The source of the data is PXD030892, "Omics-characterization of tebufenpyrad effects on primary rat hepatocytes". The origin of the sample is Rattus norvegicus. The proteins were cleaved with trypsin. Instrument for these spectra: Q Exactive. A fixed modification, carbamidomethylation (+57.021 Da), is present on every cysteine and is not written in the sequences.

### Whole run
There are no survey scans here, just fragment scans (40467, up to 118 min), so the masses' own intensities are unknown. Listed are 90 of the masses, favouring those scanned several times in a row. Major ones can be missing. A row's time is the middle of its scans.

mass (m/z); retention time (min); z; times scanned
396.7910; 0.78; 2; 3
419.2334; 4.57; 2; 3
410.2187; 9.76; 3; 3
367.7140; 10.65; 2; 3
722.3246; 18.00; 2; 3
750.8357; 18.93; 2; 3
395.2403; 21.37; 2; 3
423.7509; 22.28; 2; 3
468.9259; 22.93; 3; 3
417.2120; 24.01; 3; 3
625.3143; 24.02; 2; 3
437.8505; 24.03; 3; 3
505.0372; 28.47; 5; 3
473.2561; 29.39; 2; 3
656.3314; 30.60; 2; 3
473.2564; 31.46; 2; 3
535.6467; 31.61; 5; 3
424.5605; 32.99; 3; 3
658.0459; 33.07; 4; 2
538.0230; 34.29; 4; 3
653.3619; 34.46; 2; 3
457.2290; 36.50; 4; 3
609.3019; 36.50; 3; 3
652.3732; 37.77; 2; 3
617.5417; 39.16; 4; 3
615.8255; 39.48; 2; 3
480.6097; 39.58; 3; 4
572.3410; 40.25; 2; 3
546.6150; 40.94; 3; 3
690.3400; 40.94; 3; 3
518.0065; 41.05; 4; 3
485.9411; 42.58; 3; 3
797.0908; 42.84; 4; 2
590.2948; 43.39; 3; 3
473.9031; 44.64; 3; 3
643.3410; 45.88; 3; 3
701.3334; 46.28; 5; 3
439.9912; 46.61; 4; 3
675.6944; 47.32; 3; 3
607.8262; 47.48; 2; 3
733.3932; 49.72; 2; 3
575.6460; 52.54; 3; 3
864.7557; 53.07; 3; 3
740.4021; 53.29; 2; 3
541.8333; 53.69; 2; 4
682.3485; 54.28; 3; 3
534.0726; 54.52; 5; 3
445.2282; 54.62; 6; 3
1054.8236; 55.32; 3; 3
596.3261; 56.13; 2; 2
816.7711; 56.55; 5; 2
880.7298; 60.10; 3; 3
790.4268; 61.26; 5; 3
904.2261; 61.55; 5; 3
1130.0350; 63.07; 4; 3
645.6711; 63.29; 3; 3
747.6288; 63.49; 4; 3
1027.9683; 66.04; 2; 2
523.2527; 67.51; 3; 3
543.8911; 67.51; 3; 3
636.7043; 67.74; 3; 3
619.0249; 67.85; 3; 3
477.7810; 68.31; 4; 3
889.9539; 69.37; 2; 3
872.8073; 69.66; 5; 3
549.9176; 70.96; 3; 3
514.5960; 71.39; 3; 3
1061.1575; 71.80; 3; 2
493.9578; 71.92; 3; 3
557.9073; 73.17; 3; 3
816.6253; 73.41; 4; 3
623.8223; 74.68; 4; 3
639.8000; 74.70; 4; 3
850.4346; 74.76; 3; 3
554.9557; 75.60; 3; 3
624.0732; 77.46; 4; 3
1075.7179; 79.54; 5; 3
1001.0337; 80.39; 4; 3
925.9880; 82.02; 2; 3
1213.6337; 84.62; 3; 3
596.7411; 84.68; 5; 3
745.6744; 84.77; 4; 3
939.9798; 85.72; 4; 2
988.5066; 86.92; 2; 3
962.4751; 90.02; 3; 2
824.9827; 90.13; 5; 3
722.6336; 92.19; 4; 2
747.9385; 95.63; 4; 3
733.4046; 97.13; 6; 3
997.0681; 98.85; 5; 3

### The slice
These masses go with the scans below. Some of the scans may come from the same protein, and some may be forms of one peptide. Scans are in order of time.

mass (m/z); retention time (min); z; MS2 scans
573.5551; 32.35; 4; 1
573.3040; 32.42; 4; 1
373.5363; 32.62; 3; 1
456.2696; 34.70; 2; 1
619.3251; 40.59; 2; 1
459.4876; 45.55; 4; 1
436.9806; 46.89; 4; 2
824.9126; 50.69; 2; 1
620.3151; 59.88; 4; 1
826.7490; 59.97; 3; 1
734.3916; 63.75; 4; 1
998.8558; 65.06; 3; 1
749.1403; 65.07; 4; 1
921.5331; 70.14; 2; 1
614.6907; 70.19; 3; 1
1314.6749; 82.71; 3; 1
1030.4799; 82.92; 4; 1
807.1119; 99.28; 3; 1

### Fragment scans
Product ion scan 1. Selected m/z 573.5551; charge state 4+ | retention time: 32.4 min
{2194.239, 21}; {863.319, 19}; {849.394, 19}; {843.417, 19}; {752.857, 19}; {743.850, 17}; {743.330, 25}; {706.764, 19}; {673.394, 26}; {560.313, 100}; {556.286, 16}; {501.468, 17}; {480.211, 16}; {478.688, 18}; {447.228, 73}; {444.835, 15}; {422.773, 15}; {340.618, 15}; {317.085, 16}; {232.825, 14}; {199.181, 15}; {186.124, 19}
Putative peptide: SHTHGSLEVGKQGDAIIINASR picked at isotope +1, 0.60
Source protein: Probable imidazolonepropionase (Amdhd1, D4AAV1), if the peptide is right
What each peak is:
{2194.239, 21} (?); {863.319, 19} (?); {849.394, 19} (?); {843.417, 19} (?); {752.857, 19} (b15++); {743.850, 17} (b15-H2O++); {743.330, 25} (?); {706.764, 19} (?); {673.394, 26} (y6); {560.313, 100} (y5); {556.286, 16} (?); {501.468, 17} (?); {480.211, 16} (?); {478.688, 18} (?); {447.228, 73} (y4); {444.835, 15} (?); {422.773, 15} (?); {340.618, 15} (?); {317.085, 16} (?); {232.825, 14} (?); {199.181, 15} (?); {186.124, 19} (internal-GK)

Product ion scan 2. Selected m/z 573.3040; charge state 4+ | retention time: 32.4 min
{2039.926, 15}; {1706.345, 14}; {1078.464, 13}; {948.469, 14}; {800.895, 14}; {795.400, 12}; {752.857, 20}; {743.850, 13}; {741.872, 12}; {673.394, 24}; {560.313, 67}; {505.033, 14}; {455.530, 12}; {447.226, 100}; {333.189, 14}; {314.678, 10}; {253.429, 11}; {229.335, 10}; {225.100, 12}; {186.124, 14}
Putative peptide: SHTHGSLEVGKQGDAIIINASR, 0.90
Source protein: Probable imidazolonepropionase (Amdhd1, D4AAV1)
What each peak is:
{2039.926, 15} (?); {1706.345, 14} (?); {1078.464, 13} (?); {948.469, 14} (b9); {800.895, 14} (b16-NH3++); {795.400, 12} (?); {752.857, 20} (b15++); {743.850, 13} (b15-H2O++); {741.872, 12} (?); {673.394, 24} (y6); {560.313, 67} (y5); {505.033, 14} (?); {455.530, 12} (?); {447.226, 100} (y4); {333.189, 14} (y3); {314.678, 10} (?); {253.429, 11} (?); {229.335, 10} (?); {225.100, 12} (b2); {186.124, 14} (internal-GK)

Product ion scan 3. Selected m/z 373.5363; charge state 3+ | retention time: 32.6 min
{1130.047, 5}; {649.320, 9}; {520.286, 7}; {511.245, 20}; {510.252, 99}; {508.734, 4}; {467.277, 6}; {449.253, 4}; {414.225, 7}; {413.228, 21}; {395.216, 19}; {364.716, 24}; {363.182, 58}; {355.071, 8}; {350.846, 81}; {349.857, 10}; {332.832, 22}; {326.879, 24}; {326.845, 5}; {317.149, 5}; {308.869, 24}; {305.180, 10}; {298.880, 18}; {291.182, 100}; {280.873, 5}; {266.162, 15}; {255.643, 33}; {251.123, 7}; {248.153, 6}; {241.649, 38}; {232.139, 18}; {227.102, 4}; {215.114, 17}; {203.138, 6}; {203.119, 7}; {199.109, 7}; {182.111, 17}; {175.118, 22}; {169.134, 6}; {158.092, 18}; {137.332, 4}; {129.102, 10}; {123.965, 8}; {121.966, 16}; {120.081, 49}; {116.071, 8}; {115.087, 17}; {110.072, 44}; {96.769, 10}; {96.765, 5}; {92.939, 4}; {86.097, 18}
Putative peptide: HKFPVFMGR, 0.99
Source protein: Plasma protease C1 inhibitor (Serping1, Q6P734)
What each peak is:
{1130.047, 5} (?); {649.320, 9} (?); {520.286, 7} (?); {511.245, 20} (?); {510.252, 99} (y4); {508.734, 4} (?); {467.277, 6} (?); {449.253, 4} (?); {414.225, 7} (?); {413.228, 21} (b3); {395.216, 19} (b3-H2O); {364.716, 24} (?); {363.182, 58} (y3); {355.071, 8} (?); {350.846, 81} (?); {349.857, 10} (?); {332.832, 22} (?); {326.879, 24} (?); {326.845, 5} (?); {317.149, 5} (?); {308.869, 24} (?); {305.180, 10} (b5++); {298.880, 18} (?); {291.182, 100} (?); {280.873, 5} (?); {266.162, 15} (b2); {255.643, 33} (b4++); {251.123, 7} (?); {248.153, 6} (b2-H2O); {241.649, 38} (?); {232.139, 18} (y2); {227.102, 4} (?); {215.114, 17} (y2-NH3); {203.138, 6} (?); {203.119, 7} (?); {199.109, 7} (?); {182.111, 17} (?); {175.118, 22} (y1); {169.134, 6} (?); {158.092, 18} (y1-NH3); {137.332, 4} (?); {129.102, 10} (?); {123.965, 8} (?); {121.966, 16} (?); {120.081, 49} (immonium F); {116.071, 8} (?); {115.087, 17} (?); {110.072, 44} (immonium H); {96.769, 10} (?); {96.765, 5} (?); {92.939, 4} (?); {86.097, 18} (?)

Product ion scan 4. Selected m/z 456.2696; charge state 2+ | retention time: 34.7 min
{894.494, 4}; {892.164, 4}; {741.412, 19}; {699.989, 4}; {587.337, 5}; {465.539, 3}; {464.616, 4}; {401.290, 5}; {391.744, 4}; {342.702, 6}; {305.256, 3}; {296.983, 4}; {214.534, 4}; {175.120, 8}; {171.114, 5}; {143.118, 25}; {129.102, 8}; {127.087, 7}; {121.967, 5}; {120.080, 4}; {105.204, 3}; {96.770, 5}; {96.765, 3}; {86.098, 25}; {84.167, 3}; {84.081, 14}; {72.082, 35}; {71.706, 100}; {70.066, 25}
Putative peptide: AVGPADIIR, 0.95
Source protein: Probable imidazolonepropionase (Amdhd1, D4AAV1)
What each peak is:
{894.494, 4} (?); {892.164, 4} (?); {741.412, 19} (?); {699.989, 4} (?); {587.337, 5} (?); {465.539, 3} (?); {464.616, 4} (?); {401.290, 5} (y3); {391.744, 4} (?); {342.702, 6} (?); {305.256, 3} (?); {296.983, 4} (?); {214.534, 4} (?); {175.120, 8} (y1); {171.114, 5} (b2); {143.118, 25} (a2); {129.102, 8} (?); {127.087, 7} (?); {121.967, 5} (?); {120.080, 4} (?); {105.204, 3} (?); {96.770, 5} (?); {96.765, 3} (?); {86.098, 25} (immonium L/I); {84.167, 3} (?); {84.081, 14} (?); {72.082, 35} (immonium V); {71.706, 100} (?); {70.066, 25} (immonium P)

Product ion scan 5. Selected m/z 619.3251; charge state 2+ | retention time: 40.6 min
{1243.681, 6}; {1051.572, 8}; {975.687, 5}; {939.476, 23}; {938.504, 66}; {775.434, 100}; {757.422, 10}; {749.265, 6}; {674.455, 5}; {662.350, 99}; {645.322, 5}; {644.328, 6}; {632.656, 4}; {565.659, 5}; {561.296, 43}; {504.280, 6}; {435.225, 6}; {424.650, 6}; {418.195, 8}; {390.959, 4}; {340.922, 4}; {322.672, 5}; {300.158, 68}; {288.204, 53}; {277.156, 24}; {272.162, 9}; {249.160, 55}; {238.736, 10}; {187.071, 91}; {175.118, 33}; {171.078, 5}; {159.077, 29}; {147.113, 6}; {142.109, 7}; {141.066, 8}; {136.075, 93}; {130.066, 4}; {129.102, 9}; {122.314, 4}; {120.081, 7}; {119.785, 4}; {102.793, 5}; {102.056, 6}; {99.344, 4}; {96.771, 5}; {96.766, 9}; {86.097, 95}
Putative peptide: GELYLTGSELR, 0.99
Source protein: Probable imidazolonepropionase (Amdhd1, D4AAV1)
What each peak is:
{1243.681, 6} (?); {1051.572, 8} (y9); {975.687, 5} (?); {939.476, 23} (?); {938.504, 66} (y8); {775.434, 100} (y7); {757.422, 10} (y7-H2O); {749.265, 6} (?); {674.455, 5} (?); {662.350, 99} (y6); {645.322, 5} (y6-NH3); {644.328, 6} (y6-H2O); {632.656, 4} (?); {565.659, 5} (?); {561.296, 43} (y5); {504.280, 6} (y4); {435.225, 6} (internal-YLTG); {424.650, 6} (?); {418.195, 8} (?); {390.959, 4} (?); {340.922, 4} (?); {322.672, 5} (y6-H2O++); {300.158, 68} (b3); {288.204, 53} (y2); {277.156, 24} (internal-LY); {272.162, 9} (a3); {249.160, 55} (internal-LY-CO); {238.736, 10} (?); {187.071, 91} (b2); {175.118, 33} (y1); {171.078, 5} (?); {159.077, 29} (a2); {147.113, 6} (?); {142.109, 7} (?); {141.066, 8} (?); {136.075, 93} (immonium Y); {130.066, 4} (?); {129.102, 9} (?); {122.314, 4} (?); {120.081, 7} (?); {119.785, 4} (?); {102.793, 5} (?); {102.056, 6} (immonium E); {99.344, 4} (?); {96.771, 5} (?); {96.766, 9} (?); {86.097, 95} (immonium L/I)

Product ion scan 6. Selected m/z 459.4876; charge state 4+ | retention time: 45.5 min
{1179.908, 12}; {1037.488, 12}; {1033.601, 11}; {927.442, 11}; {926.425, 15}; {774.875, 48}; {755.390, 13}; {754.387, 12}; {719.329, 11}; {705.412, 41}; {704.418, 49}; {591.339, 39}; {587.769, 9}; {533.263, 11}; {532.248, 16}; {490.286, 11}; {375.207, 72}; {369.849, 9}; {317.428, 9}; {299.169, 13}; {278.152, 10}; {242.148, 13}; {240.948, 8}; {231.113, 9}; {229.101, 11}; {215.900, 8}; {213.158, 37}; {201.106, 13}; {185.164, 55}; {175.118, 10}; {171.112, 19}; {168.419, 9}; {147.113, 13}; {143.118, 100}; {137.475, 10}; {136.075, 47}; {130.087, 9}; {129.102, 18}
Putative peptide: VGLQINFHGDELHPMK, 0.90
Source protein: Probable imidazolonepropionase (Amdhd1, D4AAV1)
What each peak is:
{1179.908, 12} (?); {1037.488, 12} (?); {1033.601, 11} (?); {927.442, 11} (?); {926.425, 15} (y8); {774.875, 48} (y13-NH3++); {755.390, 13} (b7-NH3); {754.387, 12} (y6); {719.329, 11} (?); {705.412, 41} (?); {704.418, 49} (?); {591.339, 39} (?); {587.769, 9} (?); {533.263, 11} (?); {532.248, 16} (y9++); {490.286, 11} (?); {375.207, 72} (y3); {369.849, 9} (?); {317.428, 9} (?); {299.169, 13} (internal-GLQ); {278.152, 10} (y2); {242.148, 13} (?); {240.948, 8} (?); {231.113, 9} (?); {229.101, 11} (?); {215.900, 8} (?); {213.158, 37} (?); {201.106, 13} (?); {185.164, 55} (?); {175.118, 10} (?); {171.112, 19} (?); {168.419, 9} (?); {147.113, 13} (y1); {143.118, 100} (?); {137.475, 10} (?); {136.075, 47} (?); {130.087, 9} (y1-NH3); {129.102, 18} (a2)

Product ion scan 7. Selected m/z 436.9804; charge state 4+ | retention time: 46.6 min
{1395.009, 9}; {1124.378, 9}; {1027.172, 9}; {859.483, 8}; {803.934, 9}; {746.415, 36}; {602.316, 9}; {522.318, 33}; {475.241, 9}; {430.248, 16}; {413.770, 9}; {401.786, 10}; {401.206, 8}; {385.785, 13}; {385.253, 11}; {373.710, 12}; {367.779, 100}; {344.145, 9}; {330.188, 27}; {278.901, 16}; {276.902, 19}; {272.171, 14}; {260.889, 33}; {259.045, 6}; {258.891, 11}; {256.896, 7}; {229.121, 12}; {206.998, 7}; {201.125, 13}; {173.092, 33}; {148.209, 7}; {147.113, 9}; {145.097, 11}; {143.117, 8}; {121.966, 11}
Putative peptide: TAVEAADDIISHHLPR, 0.99
Source protein: Probable imidazolonepropionase (Amdhd1, D4AAV1)
What each peak is:
{1395.009, 9} (?); {1124.378, 9} (?); {1027.172, 9} (?); {859.483, 8} (y7); {803.934, 9} (?); {746.415, 36} (y6); {602.316, 9} (?); {522.318, 33} (y4); {475.241, 9} (internal-ISHH); {430.248, 16} (y7++); {413.770, 9} (?); {401.786, 10} (?); {401.206, 8} (b4); {385.785, 13} (?); {385.253, 11} (y3); {373.710, 12} (y6++); {367.779, 100} (?); {344.145, 9} (internal-DDI); {330.188, 27} (y5++); {278.901, 16} (?); {276.902, 19} (?); {272.171, 14} (y2); {260.889, 33} (?); {259.045, 6} (?); {258.891, 11} (?); {256.896, 7} (?); {229.121, 12} (?); {206.998, 7} (?); {201.125, 13} (?); {173.092, 33} (b2); {148.209, 7} (?); {147.113, 9} (?); {145.097, 11} (a2); {143.117, 8} (?); {121.966, 11} (?)

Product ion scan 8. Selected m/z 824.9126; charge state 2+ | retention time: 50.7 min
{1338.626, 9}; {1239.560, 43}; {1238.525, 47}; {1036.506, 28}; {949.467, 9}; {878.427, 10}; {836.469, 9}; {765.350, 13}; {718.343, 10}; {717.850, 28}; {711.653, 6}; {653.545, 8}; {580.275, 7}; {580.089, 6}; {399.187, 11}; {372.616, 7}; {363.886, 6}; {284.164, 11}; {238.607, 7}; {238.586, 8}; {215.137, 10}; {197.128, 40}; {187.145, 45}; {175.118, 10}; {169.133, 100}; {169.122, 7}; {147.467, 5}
Putative peptide: TLPVSDSALNAFEER, 0.99
Source protein: Complement C8 gamma chain (C8g, A0A8I5ZP72)
What each peak is:
{1338.626, 9} (?); {1239.560, 43} (?); {1238.525, 47} (?); {1036.506, 28} (y9); {949.467, 9} (y8); {878.427, 10} (y7); {836.469, 9} (?); {765.350, 13} (y6); {718.343, 10} (?); {717.850, 28} (y13++); {711.653, 6} (?); {653.545, 8} (?); {580.275, 7} (y4); {580.089, 6} (?); {399.187, 11} (internal-PVSD); {372.616, 7} (?); {363.886, 6} (?); {284.164, 11} (?); {238.607, 7} (?); {238.586, 8} (?); {215.137, 10} (b2); {197.128, 40} (b2-H2O); {187.145, 45} (a2); {175.118, 10} (y1); {169.133, 100} (?); {169.122, 7} (?); {147.467, 5} (?)

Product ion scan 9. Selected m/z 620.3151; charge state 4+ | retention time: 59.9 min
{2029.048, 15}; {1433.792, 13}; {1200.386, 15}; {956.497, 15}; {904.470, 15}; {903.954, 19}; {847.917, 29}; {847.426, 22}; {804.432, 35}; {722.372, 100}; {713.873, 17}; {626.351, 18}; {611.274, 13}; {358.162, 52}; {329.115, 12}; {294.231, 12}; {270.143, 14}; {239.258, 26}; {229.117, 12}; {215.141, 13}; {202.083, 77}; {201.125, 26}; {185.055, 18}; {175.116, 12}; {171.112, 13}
Putative peptide: SNLEDILSYPKDFACVHQTLK, 0.90
Source protein: Plasma protease C1 inhibitor (Serping1, Q6P734)
What each peak is:
{2029.048, 15} (?); {1433.792, 13} (?); {1200.386, 15} (?); {956.497, 15} (y8); {904.470, 15} (?); {903.954, 19} (y15++); {847.917, 29} (?); {847.426, 22} (y14++); {804.432, 35} (?); {722.372, 100} (y12++); {713.873, 17} (y12-NH3++); {626.351, 18} (y5); {611.274, 13} (?); {358.162, 52} (internal-LED); {329.115, 12} (?); {294.231, 12} (?); {270.143, 14} (?); {239.258, 26} (?); {229.117, 12} (internal-DI); {215.141, 13} (internal-TL); {202.083, 77} (b2); {201.125, 26} (internal-LS); {185.055, 18} (b2-NH3); {175.116, 12} (?); {171.112, 13} (?)

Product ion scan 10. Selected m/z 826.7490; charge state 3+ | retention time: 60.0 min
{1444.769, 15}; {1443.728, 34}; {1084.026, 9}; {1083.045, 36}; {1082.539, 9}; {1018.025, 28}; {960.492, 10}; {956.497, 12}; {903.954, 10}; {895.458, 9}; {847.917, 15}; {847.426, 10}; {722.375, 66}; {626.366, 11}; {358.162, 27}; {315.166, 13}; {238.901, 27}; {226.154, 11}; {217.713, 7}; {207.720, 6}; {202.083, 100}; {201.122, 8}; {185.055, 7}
Same neutral mass as scan 9, in a different charge state and at about the same time. Recurring here: that scan's b2, y5, y8, y12++, y14++ and y15++.
Putative peptide: SNLEDILSYPKDFACVHQTLK, 0.90
Source protein: Plasma protease C1 inhibitor (Serping1, Q6P734)
What each peak is:
{1444.769, 15} (?); {1443.728, 34} (y12); {1084.026, 9} (?); {1083.045, 36} (?); {1082.539, 9} (y18++); {1018.025, 28} (y17++); {960.492, 10} (y16++); {956.497, 12} (y8); {903.954, 10} (y15++); {895.458, 9} (y15-NH3++); {847.917, 15} (?); {847.426, 10} (y14++); {722.375, 66} (y12++); {626.366, 11} (y5); {358.162, 27} (internal-LED); {315.166, 13} (b3); {238.901, 27} (?); {226.154, 11} (internal-PK); {217.713, 7} (?); {207.720, 6} (?); {202.083, 100} (b2); {201.122, 8} (internal-LS); {185.055, 7} (b2-NH3)

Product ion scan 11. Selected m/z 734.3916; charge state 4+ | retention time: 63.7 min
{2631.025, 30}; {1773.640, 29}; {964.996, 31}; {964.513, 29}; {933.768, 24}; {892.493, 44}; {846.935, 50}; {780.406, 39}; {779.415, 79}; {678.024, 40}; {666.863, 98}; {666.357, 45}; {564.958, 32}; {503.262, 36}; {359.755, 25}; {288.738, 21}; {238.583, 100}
Putative peptide: ARGPVHVVVAETDYQSFAILYLEQAR picked at isotope +2, 0.60
Source protein: Complement C8 gamma chain (C8g, A0A8I5ZP72), if the peptide is right
What each peak is:
{2631.025, 30} (?); {1773.640, 29} (?); {964.996, 31} (?); {964.513, 29} (?); {933.768, 24} (?); {892.493, 44} (y7); {846.935, 50} (b16-NH3++); {780.406, 39} (?); {779.415, 79} (y6); {678.024, 40} (?); {666.863, 98} (b13++ 13C); {666.357, 45} (b13++); {564.958, 32} (?); {503.262, 36} (y4); {359.755, 25} (?); {288.738, 21} (?); {238.583, 100} (?)

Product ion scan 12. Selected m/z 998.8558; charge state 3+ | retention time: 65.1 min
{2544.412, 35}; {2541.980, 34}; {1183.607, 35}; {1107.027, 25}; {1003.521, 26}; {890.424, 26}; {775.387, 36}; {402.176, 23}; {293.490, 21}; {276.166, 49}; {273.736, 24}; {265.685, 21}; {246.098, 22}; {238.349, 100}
Putative peptide: LINTWVAENTNHKINELLDSLPSDTR picked at isotope +1, 0.55
Source protein: Plasma protease C1 inhibitor (Serping1, Q6P734), if the peptide is right
What each peak is:
{2544.412, 35} (?); {2541.980, 34} (?); {1183.607, 35} (y21++); {1107.027, 25} (?); {1003.521, 26} (y9); {890.424, 26} (y8); {775.387, 36} (y7); {402.176, 23} (internal-NTW); {293.490, 21} (?); {276.166, 49} (y2); {273.736, 24} (?); {265.685, 21} (?); {246.098, 22} (?); {238.349, 100} (?)

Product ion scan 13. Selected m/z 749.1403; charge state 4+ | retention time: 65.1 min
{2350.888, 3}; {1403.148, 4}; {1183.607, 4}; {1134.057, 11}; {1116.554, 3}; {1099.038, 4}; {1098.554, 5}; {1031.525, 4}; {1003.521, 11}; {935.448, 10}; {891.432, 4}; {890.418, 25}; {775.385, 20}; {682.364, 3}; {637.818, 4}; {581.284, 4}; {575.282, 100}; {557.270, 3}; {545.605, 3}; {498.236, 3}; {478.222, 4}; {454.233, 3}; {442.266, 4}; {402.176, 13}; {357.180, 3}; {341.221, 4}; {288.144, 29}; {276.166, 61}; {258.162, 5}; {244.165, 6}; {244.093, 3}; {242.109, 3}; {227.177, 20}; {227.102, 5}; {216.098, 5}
Putative peptide: LINTWVAENTNHKINELLDSLPSDTR, 0.90
Source protein: Plasma protease C1 inhibitor (Serping1, Q6P734)
What each peak is:
{2350.888, 3} (?); {1403.148, 4} (?); {1183.607, 4} (y21++); {1134.057, 11} (y20++); {1116.554, 3} (?); {1099.038, 4} (?); {1098.554, 5} (y19++); {1031.525, 4} (?); {1003.521, 11} (y9); {935.448, 10} (?); {891.432, 4} (?); {890.418, 25} (y8); {775.385, 20} (y7); {682.364, 3} (?); {637.818, 4} (?); {581.284, 4} (?); {575.282, 100} (y5); {557.270, 3} (y5-H2O); {545.605, 3} (?); {498.236, 3} (?); {478.222, 4} (y4); {454.233, 3} (?); {442.266, 4} (b4); {402.176, 13} (internal-NTW); {357.180, 3} (internal-INE); {341.221, 4} (b3); {288.144, 29} (y5++); {276.166, 61} (y2); {258.162, 5} (?); {244.165, 6} (?); {244.093, 3} (internal-EN); {242.109, 3} (?); {227.177, 20} (b2); {227.102, 5} (?); {216.098, 5} (internal-NT)

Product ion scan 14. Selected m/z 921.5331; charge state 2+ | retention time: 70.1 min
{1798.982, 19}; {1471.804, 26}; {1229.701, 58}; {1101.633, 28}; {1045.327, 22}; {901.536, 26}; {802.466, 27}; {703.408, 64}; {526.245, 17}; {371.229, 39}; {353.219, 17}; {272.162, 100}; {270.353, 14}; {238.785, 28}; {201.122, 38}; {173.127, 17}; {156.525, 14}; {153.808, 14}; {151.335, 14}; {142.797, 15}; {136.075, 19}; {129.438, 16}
Putative peptide: SLAVLEGASLVVGTDGLIK, 0.90
Source protein: Probable imidazolonepropionase (Amdhd1, D4AAV1)
What each peak is:
{1798.982, 19} (?); {1471.804, 26} (?); {1229.701, 58} (y13); {1101.633, 28} (y11); {1045.327, 22} (?); {901.536, 26} (y9); {802.466, 27} (y8); {703.408, 64} (y7); {526.245, 17} (?); {371.229, 39} (b4); {353.219, 17} (b4-H2O); {272.162, 100} (b3); {270.353, 14} (?); {238.785, 28} (?); {201.122, 38} (b2); {173.127, 17} (a2); {156.525, 14} (?); {153.808, 14} (?); {151.335, 14} (?); {142.797, 15} (?); {136.075, 19} (?); {129.438, 16} (?)

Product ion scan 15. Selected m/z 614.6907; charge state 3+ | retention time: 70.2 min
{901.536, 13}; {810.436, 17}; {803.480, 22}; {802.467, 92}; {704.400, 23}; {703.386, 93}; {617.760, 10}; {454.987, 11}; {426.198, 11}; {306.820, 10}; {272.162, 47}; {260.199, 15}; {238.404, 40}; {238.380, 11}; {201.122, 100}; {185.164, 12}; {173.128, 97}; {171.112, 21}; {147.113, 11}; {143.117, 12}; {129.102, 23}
The same neutral mass as scan 14, at another charge and at about the same time. The peaks in common include scan 14's b2, b3, y8 and y9.
Putative peptide: SLAVLEGASLVVGTDGLIK, 0.90
Source protein: Probable imidazolonepropionase (Amdhd1, D4AAV1)
What each peak is:
{901.536, 13} (y9); {810.436, 17} (b9-H2O); {803.480, 22} (?); {802.467, 92} (y8); {704.400, 23} (?); {703.386, 93} (y7); {617.760, 10} (?); {454.987, 11} (?); {426.198, 11} (?); {306.820, 10} (?); {272.162, 47} (b3); {260.199, 15} (y2); {238.404, 40} (?); {238.380, 11} (?); {201.122, 100} (b2); {185.164, 12} (?); {173.128, 97} (a2); {171.112, 21} (internal-AV); {147.113, 11} (y1); {143.117, 12} (internal-AV-CO); {129.102, 23} (y1-H2O)

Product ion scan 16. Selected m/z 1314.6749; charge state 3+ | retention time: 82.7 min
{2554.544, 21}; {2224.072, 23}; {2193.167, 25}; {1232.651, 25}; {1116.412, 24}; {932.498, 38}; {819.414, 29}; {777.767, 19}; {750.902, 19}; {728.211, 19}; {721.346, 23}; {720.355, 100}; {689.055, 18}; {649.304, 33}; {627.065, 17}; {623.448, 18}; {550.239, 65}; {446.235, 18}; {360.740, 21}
Putative peptide: KPYGSTSPISTIQAQANFNAQQFAGTWLLVAVGSACR picked at isotope +2, 0.50
Source protein: Complement C8 gamma chain (C8g, A0A8I5ZP72), if the peptide is right
What each peak is:
{2554.544, 21} (?); {2224.072, 23} (?); {2193.167, 25} (?); {1232.651, 25} (b12); {1116.412, 24} (?); {932.498, 38} (y9); {819.414, 29} (y8); {777.767, 19} (?); {750.902, 19} (?); {728.211, 19} (?); {721.346, 23} (b7); {720.355, 100} (y7); {689.055, 18} (?); {649.304, 33} (y6); {627.065, 17} (?); {623.448, 18} (?); {550.239, 65} (y5); {446.235, 18} (b4); {360.740, 21} (?)

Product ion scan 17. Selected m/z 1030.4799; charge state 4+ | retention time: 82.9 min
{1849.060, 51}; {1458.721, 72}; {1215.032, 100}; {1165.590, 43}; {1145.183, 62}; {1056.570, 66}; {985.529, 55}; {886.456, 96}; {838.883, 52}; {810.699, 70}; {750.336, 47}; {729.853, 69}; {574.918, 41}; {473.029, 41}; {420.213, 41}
Putative peptide: KMLDEGVIVALGSDFNPNAYCFSMPMVMHLACVNMR picked at isotope +1, 0.55
Source protein: Probable imidazolonepropionase (Amdhd1, D4AAV1), if the peptide is right
What each peak is:
{1849.060, 51} (?); {1458.721, 72} (?); {1215.032, 100} (y20++); {1165.590, 43} (?); {1145.183, 62} (?); {1056.570, 66} (b10); {985.529, 55} (b9); {886.456, 96} (b8); {838.883, 52} (y14++); {810.699, 70} (?); {750.336, 47} (y6); {729.853, 69} (y12++); {574.918, 41} (?); {473.029, 41} (?); {420.213, 41} (?)

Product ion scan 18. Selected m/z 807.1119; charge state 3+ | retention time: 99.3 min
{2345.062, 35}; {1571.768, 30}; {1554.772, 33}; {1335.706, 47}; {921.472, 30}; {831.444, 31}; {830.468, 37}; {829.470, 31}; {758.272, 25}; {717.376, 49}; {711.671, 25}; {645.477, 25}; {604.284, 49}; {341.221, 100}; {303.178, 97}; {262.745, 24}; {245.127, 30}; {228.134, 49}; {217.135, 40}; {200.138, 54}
Putative peptide: NLLIFEVQQPFLFLLWDQR, 0.90
Source protein: Plasma protease C1 inhibitor (Serping1, Q6P734)
What each peak is:
{2345.062, 35} (?); {1571.768, 30} (?); {1554.772, 33} (?); {1335.706, 47} (?); {921.472, 30} (?); {831.444, 31} (?); {830.468, 37} (y6); {829.470, 31} (b7); {758.272, 25} (?); {717.376, 49} (y5); {711.671, 25} (?); {645.477, 25} (?); {604.284, 49} (y4); {341.221, 100} (b3); {303.178, 97} (y2); {262.745, 24} (?); {245.127, 30} (?); {228.134, 49} (b2); {217.135, 40} (?); {200.138, 54} (a2)

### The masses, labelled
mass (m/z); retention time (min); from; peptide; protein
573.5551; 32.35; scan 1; SHTHGSLEVGKQGDAIIINASR picked at isotope +1 (uncertain); Amdhd1, if the peptide is right
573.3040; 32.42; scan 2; SHTHGSLEVGKQGDAIIINASR; Amdhd1
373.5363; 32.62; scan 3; HKFPVFMGR; Serping1
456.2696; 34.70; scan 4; AVGPADIIR; Amdhd1
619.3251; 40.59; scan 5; GELYLTGSELR; Amdhd1
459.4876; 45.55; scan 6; VGLQINFHGDELHPMK; Amdhd1
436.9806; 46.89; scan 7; TAVEAADDIISHHLPR; Amdhd1
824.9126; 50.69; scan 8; TLPVSDSALNAFEER; C8g
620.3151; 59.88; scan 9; SNLEDILSYPKDFACVHQTLK; Serping1
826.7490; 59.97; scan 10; SNLEDILSYPKDFACVHQTLK; Serping1
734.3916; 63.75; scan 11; ARGPVHVVVAETDYQSFAILYLEQAR picked at isotope +2 (uncertain); C8g, if the peptide is right
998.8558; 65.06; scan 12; LINTWVAENTNHKINELLDSLPSDTR picked at isotope +1 (uncertain); Serping1, if the peptide is right
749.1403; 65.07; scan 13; LINTWVAENTNHKINELLDSLPSDTR; Serping1
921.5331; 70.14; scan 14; SLAVLEGASLVVGTDGLIK; Amdhd1
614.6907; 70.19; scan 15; SLAVLEGASLVVGTDGLIK; Amdhd1
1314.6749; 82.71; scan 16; KPYGSTSPISTIQAQANFNAQQFAGTWLLVAVGSACR picked at isotope +2 (uncertain); C8g, if the peptide is right
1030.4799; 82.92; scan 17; KMLDEGVIVALGSDFNPNAYCFSMPMVMHLACVNMR picked at isotope +1 (uncertain); Amdhd1, if the peptide is right
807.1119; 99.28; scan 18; NLLIFEVQQPFLFLLWDQR; Serping1

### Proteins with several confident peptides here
- Scans 2, 4, 5, 6, 7, 14 and 15: 6 peptides of Probable imidazolonepropionase (Amdhd1, D4AAV1). These scans cover residues 107-145, 284-299, 338-353 and 462-483 of its 511 residues. Scans 1 and 17 may belong here too.
- Scans 3, 9, 10, 13 and 18: 4 peptides of Plasma protease C1 inhibitor (Serping1, Q6P734). These scans cover residues 196-216, 266-291 and 471-498 of its 504 residues. Scan 12 may belong here too.